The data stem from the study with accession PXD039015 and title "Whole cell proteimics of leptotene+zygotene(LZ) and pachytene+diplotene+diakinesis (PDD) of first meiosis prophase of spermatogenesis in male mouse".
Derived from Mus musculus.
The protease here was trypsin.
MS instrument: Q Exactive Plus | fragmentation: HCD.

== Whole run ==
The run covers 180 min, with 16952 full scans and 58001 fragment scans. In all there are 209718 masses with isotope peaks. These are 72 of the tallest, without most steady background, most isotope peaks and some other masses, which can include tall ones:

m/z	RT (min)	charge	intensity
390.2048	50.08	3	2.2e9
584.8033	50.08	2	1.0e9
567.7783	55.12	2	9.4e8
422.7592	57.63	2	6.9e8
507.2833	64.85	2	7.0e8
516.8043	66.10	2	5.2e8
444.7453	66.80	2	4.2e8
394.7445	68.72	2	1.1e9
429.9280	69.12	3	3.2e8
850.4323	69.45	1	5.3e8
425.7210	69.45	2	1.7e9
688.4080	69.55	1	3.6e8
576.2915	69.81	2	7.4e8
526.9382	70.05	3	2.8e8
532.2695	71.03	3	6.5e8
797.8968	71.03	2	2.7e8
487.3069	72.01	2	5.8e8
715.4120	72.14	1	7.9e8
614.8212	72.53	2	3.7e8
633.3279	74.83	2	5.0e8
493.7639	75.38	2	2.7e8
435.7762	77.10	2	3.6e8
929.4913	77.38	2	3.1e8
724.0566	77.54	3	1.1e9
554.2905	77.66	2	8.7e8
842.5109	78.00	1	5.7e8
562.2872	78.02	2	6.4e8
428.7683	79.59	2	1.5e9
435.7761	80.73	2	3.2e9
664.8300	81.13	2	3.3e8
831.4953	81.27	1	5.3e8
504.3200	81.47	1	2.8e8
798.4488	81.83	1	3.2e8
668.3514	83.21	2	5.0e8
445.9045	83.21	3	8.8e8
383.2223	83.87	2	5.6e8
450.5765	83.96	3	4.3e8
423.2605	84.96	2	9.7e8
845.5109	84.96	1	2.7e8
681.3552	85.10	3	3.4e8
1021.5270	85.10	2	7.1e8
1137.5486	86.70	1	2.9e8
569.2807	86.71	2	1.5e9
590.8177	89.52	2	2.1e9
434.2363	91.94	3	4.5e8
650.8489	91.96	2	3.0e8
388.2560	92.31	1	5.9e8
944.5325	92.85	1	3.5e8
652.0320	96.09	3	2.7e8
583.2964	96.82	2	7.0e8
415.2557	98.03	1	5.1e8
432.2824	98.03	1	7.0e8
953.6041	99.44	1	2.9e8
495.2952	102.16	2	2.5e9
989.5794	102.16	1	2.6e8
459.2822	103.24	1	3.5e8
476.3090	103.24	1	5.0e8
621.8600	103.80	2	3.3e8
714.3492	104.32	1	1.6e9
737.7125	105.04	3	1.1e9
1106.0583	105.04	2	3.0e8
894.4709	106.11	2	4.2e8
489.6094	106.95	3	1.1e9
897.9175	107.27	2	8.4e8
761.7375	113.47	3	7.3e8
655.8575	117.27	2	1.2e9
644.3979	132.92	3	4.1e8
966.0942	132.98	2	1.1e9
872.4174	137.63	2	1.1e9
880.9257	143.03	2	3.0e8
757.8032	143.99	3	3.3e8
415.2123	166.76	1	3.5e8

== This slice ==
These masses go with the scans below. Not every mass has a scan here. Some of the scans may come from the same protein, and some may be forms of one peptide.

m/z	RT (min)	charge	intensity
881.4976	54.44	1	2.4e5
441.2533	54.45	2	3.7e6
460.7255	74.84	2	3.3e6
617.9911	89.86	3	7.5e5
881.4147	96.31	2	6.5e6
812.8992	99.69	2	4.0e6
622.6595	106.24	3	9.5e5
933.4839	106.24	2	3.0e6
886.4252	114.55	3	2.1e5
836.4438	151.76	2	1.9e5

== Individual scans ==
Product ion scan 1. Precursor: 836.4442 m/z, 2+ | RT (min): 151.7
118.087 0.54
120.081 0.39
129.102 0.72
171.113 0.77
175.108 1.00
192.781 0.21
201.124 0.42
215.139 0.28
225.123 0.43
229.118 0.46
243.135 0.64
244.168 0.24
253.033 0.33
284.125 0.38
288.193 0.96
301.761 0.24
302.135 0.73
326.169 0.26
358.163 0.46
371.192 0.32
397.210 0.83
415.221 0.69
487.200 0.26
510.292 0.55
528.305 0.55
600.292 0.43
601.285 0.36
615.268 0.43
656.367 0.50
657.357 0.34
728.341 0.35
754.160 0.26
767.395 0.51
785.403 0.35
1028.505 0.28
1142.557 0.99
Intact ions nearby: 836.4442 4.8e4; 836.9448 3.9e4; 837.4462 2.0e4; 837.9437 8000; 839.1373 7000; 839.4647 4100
Suggested sequence: ETALLQELEDLELGV
Confidence: 99%
From: Eukaryotic translation initiation factor 2A (Eif2a, Q8BJW6)
Labelled peaks:
118.087  y1
171.113  LG internal
175.108  y2
201.124  DL-CO internal
215.139  EL-CO internal
225.123  EL-H2O internal
229.118  DL internal
243.135  EL internal
284.125  b3-H2O
288.193  y3
302.135  b3
358.163  LED internal
371.192  LQE internal
397.210  b4-H2O
415.221  b4
510.292  b5-H2O
528.305  b5
656.367  b6
767.395  b7-H2O
785.403  b7
1142.557  b10

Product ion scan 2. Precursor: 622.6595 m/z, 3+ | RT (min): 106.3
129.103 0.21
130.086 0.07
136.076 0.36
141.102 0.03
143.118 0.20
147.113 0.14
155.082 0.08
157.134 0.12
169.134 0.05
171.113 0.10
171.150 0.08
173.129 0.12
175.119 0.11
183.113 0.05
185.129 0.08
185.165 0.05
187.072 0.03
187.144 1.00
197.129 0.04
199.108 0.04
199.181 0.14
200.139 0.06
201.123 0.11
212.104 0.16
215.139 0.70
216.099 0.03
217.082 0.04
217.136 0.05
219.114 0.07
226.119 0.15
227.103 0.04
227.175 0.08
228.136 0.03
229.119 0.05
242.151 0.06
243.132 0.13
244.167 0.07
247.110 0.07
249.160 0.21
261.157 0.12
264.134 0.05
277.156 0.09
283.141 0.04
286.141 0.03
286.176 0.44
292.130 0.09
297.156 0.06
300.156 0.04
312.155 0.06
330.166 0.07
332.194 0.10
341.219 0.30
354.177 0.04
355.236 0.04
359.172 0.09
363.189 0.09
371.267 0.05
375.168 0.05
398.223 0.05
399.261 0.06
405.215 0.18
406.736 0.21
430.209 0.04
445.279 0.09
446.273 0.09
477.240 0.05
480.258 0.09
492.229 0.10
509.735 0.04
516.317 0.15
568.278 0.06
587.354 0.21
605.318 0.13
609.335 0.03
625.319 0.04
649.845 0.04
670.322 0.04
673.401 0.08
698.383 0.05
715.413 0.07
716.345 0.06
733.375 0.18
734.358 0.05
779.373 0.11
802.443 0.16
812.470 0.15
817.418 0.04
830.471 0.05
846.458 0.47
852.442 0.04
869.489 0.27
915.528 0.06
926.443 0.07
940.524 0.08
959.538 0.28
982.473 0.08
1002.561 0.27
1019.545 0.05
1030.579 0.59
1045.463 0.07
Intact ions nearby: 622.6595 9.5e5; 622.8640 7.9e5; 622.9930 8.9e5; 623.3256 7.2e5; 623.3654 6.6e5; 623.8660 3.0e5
Suggested sequence: LYQYPNFAGPQAALANK
Confidence: 99%
From: Eukaryotic translation initiation factor 2A (Eif2a, Q8BJW6)
Labelled peaks:
129.103  y1-H2O
130.086  y1-NH3
136.076  imm Y
147.113  y1
226.119  AGP internal
249.160  a2
261.157  y2
277.156  b2
283.141  GPQ internal
297.156  PQA internal
332.194  y3
354.177  AGPQ internal
359.172  PNF internal
375.168  YPN internal
398.223  y8-NH3++
405.215  b3
406.736  y8++
430.209  PNFA internal
445.279  y4
516.317  y5
568.278  b4
587.354  y6
649.845  y13++
698.383  y7-NH3
715.413  y7
779.373  b6
812.470  y8
869.489  y9
926.443  b7
940.524  y10

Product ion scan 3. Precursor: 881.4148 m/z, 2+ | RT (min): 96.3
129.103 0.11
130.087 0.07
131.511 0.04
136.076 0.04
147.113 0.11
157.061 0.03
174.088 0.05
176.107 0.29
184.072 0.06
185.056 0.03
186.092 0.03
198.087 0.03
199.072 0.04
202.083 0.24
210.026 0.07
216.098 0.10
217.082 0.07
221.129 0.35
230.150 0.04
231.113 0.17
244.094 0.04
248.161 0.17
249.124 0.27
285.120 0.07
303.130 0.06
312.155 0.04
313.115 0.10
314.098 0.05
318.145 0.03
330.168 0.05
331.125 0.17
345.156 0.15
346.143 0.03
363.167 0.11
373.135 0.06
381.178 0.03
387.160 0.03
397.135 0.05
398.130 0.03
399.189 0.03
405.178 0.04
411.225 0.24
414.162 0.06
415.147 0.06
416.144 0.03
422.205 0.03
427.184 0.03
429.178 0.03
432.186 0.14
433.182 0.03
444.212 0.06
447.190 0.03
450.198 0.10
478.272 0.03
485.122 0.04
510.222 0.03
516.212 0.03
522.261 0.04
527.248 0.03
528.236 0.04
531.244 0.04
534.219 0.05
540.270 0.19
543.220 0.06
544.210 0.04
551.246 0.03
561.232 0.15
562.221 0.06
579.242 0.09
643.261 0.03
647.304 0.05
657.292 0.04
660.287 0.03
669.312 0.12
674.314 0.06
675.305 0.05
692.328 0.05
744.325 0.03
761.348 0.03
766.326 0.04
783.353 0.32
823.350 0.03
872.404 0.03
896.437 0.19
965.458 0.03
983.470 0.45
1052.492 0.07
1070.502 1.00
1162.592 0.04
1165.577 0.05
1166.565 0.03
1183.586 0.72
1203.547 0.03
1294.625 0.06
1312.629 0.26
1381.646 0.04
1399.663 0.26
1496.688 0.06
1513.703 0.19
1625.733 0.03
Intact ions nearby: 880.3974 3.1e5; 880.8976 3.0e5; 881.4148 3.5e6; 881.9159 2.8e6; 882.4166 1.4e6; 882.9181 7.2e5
Suggested sequence: FTNSELSSLNEEYTK
Confidence: 99%
From: DNA mismatch repair protein Msh2 (Msh2, P43247)
Labelled peaks:
129.103  y1-H2O
130.087  y1-NH3
136.076  imm Y
147.113  y1
174.088  NS-CO internal
184.072  NS-H2O internal
198.087  TN-H2O internal
199.072  SE-H2O internal
202.083  NS internal
216.098  TN internal
217.082  SE internal
221.129  a2
230.150  y2-H2O
231.113  b2-H2O
244.094  NE internal
248.161  y2
249.124  b2
285.120  TNS-H2O internal
303.130  TNS internal
312.155  SEL-H2O internal
313.115  NSE-H2O internal
330.168  SEL internal
331.125  NSE internal
345.156  b3-H2O
346.143  b3-NH3
363.167  b3
373.135  NEE internal
411.225  y3
422.205  a4
432.186  b4-H2O
444.212  NSEL internal
450.198  b4
522.261  y4-H2O
540.270  y4
551.246  a5
561.232  b5-H2O
562.221  b5-NH3
579.242  b5
669.312  y5
674.314  b6-H2O
675.305  b6-NH3
692.328  b6
761.348  b7-H2O
766.326  y6-NH3
783.353  y6
872.404  prec-H2O++
896.437  y7
965.458  y8-H2O
983.470  y8
1052.492  y9-H2O
1070.502  y9
1165.577  y10-H2O
1166.565  y10-NH3
1183.586  y10
1294.625  y11-H2O
1312.629  y11
1381.646  y12-H2O
1399.663  y12
1496.688  y13-NH3
1513.703  y13

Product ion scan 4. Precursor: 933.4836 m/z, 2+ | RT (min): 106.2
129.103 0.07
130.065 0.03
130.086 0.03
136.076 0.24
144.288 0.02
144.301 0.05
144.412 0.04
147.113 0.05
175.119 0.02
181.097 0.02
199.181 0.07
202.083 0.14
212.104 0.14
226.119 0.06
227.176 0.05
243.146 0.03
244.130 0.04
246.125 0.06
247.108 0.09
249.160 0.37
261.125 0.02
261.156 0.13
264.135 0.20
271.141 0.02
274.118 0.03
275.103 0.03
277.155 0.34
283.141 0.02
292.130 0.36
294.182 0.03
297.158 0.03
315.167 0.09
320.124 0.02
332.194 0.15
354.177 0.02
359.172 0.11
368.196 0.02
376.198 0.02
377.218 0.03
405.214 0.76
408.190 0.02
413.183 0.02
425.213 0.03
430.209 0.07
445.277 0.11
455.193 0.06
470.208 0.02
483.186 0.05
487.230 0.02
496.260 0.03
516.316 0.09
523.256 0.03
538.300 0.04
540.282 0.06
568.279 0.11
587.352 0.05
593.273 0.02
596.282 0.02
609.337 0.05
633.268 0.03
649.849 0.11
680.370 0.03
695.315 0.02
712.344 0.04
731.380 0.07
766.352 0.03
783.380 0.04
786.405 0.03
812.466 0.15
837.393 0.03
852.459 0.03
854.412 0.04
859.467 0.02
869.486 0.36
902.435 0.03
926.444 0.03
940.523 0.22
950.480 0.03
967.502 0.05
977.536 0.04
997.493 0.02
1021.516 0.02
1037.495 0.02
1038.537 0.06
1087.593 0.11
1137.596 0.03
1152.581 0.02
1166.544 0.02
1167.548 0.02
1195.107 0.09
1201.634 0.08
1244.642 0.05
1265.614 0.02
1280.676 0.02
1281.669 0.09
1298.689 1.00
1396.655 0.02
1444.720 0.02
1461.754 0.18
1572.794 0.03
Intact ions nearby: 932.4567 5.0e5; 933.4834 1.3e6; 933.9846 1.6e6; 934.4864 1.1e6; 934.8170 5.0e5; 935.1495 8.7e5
Same neutral mass as scan 2, at another charge and at about the same time. Recurring here: that scan's y3, y4, y5, y6, y8, y9, y10 and y13++.
Suggested sequence: LYQYPNFAGPQAALANK
Confidence: 99%
From: Eukaryotic translation initiation factor 2A (Eif2a, Q8BJW6)
Labelled peaks:
129.103  y1-H2O
130.086  y1-NH3
136.076  imm Y
147.113  y1
212.104  PN internal
226.119  PQ internal
243.146  y2-H2O
244.130  y2-NH3
249.160  a2
261.125  YP internal
261.156  y2
264.135  YQ-CO internal
271.141  QAA internal
277.155  b2
283.141  GPQ internal
292.130  YQ internal
297.158  PQA internal
315.167  y3-NH3
332.194  y3
354.177  AGPQ internal
359.172  PNF internal
368.196  PQAA internal
377.218  a3
405.214  b3
430.209  PNFA internal
445.277  y4
455.193  YQY internal
487.230  PNFAG internal
516.316  y5
540.282  a4
568.279  b4
587.352  y6
649.849  y13++
731.380  y14++
812.466  y8
852.459  y9-NH3
869.486  y9
926.444  b7
940.523  y10
1087.593  y11
1201.634  y12
1281.669  y13-NH3
1298.689  y13
1444.720  y14-NH3
1461.754  y14
1572.794  y15-NH3

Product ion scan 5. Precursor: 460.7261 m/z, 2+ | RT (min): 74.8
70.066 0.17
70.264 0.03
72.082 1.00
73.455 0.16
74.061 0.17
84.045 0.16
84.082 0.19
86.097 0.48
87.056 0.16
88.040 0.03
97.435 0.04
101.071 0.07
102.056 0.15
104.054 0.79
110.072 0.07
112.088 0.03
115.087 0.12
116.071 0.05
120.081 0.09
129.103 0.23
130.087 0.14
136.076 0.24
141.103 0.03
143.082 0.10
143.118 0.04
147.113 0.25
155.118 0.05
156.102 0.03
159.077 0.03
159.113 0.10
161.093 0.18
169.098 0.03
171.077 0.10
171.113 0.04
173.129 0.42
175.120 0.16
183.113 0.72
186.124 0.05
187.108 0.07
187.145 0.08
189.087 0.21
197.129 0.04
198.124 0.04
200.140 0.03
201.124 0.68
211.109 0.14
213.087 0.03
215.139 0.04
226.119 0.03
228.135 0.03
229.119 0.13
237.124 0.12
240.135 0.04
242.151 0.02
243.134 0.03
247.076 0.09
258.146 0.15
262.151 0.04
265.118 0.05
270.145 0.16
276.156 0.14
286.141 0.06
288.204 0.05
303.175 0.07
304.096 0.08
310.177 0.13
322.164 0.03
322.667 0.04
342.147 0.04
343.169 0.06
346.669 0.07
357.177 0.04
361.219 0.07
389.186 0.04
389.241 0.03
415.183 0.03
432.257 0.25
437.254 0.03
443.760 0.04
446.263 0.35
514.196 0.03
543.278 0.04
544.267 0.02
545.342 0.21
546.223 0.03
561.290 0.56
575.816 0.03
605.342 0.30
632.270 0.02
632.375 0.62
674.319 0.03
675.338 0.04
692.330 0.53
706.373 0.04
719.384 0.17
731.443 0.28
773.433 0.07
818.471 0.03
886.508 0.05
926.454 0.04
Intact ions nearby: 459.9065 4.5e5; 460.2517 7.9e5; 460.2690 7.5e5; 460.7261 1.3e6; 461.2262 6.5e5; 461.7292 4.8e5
Suggested sequence: EVMDGLEK
Confidence: 99%
From: DNA mismatch repair protein Msh2 (Msh2, P43247)
Labelled peaks:
72.082  imm V
84.045  imm E-H2O
84.082  imm K-NH3
86.097  imm L/I
88.040  imm D
102.056  a1
104.054  imm M
129.103  y1-H2O
130.087  y1-NH3
143.118  GL-CO internal
147.113  y1
171.113  GL internal
201.124  a2
211.109  b2-H2O
215.139  LE-CO internal
229.119  b2
243.134  LE internal
247.076  MD internal
258.146  y2-H2O
276.156  y2
286.141  DGL internal
304.096  MDG internal
342.147  b3-H2O
346.669  y6++
389.241  y3
415.183  DGLE internal
446.263  y4
514.196  b5-H2O
543.278  y5-H2O
544.267  y5-NH3
561.290  y5
674.319  y6-H2O
692.330  y6
Likely co-fragmented peptide: TSVSLAVSR, 2+, precursor 460.27. Ions: y1 175.120, b2 189.087, y2 262.151, y3 361.219, y4 432.257, y5 545.342, y6 632.375, y7 731.443, y8 818.471

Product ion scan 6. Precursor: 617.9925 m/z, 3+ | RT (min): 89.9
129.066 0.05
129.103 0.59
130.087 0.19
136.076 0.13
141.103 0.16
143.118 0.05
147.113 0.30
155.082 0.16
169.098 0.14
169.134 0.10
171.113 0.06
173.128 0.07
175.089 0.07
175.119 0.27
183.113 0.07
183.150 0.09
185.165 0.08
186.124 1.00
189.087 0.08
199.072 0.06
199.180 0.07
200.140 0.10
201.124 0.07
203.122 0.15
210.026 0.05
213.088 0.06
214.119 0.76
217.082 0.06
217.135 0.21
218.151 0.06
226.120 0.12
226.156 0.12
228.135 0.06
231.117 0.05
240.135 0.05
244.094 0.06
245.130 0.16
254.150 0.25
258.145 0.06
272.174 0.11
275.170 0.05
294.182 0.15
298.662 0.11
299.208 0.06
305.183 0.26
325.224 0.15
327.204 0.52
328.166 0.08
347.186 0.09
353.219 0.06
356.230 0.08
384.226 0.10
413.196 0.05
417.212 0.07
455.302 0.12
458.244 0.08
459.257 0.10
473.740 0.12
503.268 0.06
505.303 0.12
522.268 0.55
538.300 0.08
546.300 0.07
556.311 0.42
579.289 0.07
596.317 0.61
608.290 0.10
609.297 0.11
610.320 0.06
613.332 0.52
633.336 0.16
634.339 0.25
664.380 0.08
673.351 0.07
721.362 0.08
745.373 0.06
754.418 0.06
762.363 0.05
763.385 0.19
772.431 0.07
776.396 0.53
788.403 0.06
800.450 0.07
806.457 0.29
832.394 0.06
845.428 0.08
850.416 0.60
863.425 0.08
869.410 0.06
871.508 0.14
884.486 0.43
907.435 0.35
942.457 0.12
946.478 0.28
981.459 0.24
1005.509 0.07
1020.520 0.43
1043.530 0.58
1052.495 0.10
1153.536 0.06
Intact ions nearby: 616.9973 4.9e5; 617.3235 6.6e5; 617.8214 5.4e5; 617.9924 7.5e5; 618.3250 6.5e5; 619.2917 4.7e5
Suggested sequence: VKQVPFTAMSEESISAK
Confidence: 99%
From: DNA mismatch repair protein Msh2 (Msh2, P43247)
Labelled peaks:
129.103  y1-H2O
130.087  y1-NH3
147.113  y1
200.140  y2-H2O
201.124  y2-NH3
218.151  y2
305.183  y3
356.230  b3
455.302  b4
505.303  y5
634.339  y6
745.373  y7-H2O
763.385  y7
850.416  y8
871.508  b8
981.459  y9
1052.495  y10
1153.536  y11
Likely co-fragmented peptide: NVLMYGPPGTGK, 2+, precursor 617.32. Ions: b2 214.119, b3 327.204, b4 458.244, y5 459.257, y6 556.311, y7 613.332, y8 776.396, y9 907.435, y10 1020.520

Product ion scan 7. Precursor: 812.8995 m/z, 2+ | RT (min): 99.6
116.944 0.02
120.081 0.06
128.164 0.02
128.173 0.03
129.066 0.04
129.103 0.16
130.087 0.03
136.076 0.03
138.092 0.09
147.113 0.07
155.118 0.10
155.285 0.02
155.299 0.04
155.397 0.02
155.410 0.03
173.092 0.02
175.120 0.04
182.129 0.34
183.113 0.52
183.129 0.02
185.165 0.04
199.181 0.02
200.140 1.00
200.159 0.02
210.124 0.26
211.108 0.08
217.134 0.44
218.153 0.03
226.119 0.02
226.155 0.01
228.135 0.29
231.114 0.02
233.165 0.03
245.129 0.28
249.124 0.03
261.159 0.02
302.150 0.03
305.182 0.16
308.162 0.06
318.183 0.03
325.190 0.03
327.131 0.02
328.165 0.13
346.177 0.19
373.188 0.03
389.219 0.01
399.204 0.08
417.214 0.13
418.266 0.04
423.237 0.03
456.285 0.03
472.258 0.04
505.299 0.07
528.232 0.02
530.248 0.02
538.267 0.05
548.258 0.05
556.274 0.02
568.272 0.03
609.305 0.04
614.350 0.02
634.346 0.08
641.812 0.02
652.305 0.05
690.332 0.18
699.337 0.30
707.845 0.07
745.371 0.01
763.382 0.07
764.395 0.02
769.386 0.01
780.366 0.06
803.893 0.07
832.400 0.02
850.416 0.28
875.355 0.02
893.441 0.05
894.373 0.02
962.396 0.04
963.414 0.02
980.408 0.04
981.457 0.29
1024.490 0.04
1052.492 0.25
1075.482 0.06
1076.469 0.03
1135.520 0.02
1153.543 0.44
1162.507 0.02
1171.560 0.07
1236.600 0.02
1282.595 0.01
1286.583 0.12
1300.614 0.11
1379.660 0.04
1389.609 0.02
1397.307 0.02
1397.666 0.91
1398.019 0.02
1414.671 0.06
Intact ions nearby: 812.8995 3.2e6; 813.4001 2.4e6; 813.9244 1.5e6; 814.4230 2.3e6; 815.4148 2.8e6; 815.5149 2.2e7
Against scan 6, this peptide measures about 227.17 Da lighter. Recurring here: that scan's y3, y5, y6, y7, y8, y9, y10 and y11. Moved by the same mass: scan 6's b4 to 228.135 (b2 here).
Suggested sequence: QVPFTAMSEESISAK
Confidence: 99%
From: DNA mismatch repair protein Msh2 (Msh2, P43247)
Labelled peaks:
120.081  imm F
129.103  y1-H2O
130.087  y1-NH3
147.113  y1
173.092  TA internal
200.140  a2
210.124  b2-H2O
211.108  b2-NH3
217.134  PF-CO internal
218.153  y2
228.135  b2
231.114  FT-H2O internal
245.129  PF internal
249.124  FT internal
305.182  y3
308.162  b3-NH3
325.190  b3
328.165  PFT-H2O internal
346.177  PFT internal
373.188  y7-H2O++
417.214  PFTA internal
418.266  y4
472.258  b4
505.299  y5
548.258  PFTAM internal
556.274  b5-NH3
568.272  y11-H2O++
634.346  y6
690.332  y13-H2O++
699.337  y13++
745.371  y7-H2O
763.382  y7
803.893  prec-H2O++
832.400  y8-H2O
850.416  y8
981.457  y9
1052.492  y10
1153.543  y11
1282.595  y12-H2O
1300.614  y12
1379.660  y13-H2O
1397.666  y13

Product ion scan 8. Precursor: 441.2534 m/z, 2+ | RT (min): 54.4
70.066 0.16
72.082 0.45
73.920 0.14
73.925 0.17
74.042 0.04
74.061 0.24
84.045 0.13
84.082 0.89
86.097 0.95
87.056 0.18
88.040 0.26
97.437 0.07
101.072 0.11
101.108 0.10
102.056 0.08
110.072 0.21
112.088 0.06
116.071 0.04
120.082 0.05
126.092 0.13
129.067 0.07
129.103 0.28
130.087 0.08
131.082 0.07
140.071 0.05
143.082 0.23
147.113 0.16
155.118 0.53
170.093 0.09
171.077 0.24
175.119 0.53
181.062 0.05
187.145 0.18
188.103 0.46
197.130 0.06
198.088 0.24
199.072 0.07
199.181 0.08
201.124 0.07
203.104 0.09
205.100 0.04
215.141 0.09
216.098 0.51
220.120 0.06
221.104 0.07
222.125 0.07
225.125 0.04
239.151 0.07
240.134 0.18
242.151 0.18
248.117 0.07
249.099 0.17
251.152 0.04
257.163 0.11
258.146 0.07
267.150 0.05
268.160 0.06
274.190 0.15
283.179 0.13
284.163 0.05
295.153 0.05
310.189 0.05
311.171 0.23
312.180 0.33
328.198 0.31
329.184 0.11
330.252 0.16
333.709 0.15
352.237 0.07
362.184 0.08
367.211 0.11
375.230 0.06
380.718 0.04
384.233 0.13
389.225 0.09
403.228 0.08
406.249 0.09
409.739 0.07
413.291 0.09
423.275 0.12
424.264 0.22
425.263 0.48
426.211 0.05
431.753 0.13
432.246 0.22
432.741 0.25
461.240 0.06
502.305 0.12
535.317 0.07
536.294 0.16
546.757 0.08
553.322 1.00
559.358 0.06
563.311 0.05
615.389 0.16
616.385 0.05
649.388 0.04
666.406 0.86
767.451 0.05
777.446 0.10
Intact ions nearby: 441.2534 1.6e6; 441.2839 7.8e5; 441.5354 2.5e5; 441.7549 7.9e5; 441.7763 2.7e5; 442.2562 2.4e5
Suggested sequence: NTLQLHR
Confidence: 99%
From: Large ribosomal subunit protein eL15 (Rpl15, Q9CZM2)
Labelled peaks:
74.061  imm T
84.045  imm Q-NH3
86.097  imm L/I
87.056  a1
101.072  imm Q
110.072  imm H
112.088  imm R-NH3
175.119  y1
187.145  TL-CO internal
188.103  a2
197.130  TL-H2O internal
198.088  b2-H2O
199.072  b2-NH3
215.141  TL internal
216.098  b2
242.151  LQ internal
251.152  LH internal
295.153  y2-NH3
311.171  b3-H2O
312.180  y2
329.184  b3
333.709  y5++
375.230  y6-H2O++
384.233  y6++
425.263  y3
432.246  prec-H2O++
432.741  prec-NH3++
536.294  y4-NH3
553.322  y4
649.388  y5-NH3
666.406  y5
767.451  y6

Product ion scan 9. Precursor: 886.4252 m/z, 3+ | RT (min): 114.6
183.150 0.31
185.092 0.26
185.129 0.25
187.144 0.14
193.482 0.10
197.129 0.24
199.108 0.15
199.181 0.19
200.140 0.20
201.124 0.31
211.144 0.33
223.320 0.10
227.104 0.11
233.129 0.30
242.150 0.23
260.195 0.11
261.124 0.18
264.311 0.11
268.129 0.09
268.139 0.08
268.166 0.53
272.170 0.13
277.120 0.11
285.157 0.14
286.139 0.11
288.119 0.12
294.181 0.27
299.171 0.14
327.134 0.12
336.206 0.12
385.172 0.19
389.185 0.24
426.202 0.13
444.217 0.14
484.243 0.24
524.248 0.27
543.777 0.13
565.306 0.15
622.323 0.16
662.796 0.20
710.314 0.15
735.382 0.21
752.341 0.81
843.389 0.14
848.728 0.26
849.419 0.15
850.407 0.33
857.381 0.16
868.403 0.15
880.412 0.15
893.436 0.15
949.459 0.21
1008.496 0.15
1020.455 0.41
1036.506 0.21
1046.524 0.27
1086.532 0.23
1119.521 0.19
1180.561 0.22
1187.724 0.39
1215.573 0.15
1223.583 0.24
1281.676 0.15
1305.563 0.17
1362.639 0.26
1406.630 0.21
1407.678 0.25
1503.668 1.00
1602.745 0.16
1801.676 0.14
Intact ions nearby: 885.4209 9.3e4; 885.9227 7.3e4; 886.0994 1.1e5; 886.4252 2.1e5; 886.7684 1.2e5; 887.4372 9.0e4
Suggested sequence: no reliable match

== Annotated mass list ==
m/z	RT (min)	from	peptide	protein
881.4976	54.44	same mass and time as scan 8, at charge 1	NTLQLHR	Rpl15
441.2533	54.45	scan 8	NTLQLHR	Rpl15
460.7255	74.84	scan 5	EVMDGLEK	Msh2
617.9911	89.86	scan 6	VKQVPFTAMSEESISAK	Msh2
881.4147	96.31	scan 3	FTNSELSSLNEEYTK	Msh2
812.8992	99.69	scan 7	QVPFTAMSEESISAK	Msh2
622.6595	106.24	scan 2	LYQYPNFAGPQAALANK	Eif2a
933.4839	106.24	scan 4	LYQYPNFAGPQAALANK	Eif2a
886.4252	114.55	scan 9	unknown	-
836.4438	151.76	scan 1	ETALLQELEDLELGV	Eif2a

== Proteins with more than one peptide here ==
- Scans 1, 2 and 4: 2 peptides of Eukaryotic translation initiation factor 2A (Eif2a, Q8BJW6). These scans cover residues 200-216 and 567-581 of its 581 residues.
- Scans 3, 5, 6 and 7: 4 peptides of DNA mismatch repair protein Msh2 (Msh2, P43247). These scans cover residues 483-490, 551-565 and 891-907 of its 935 residues.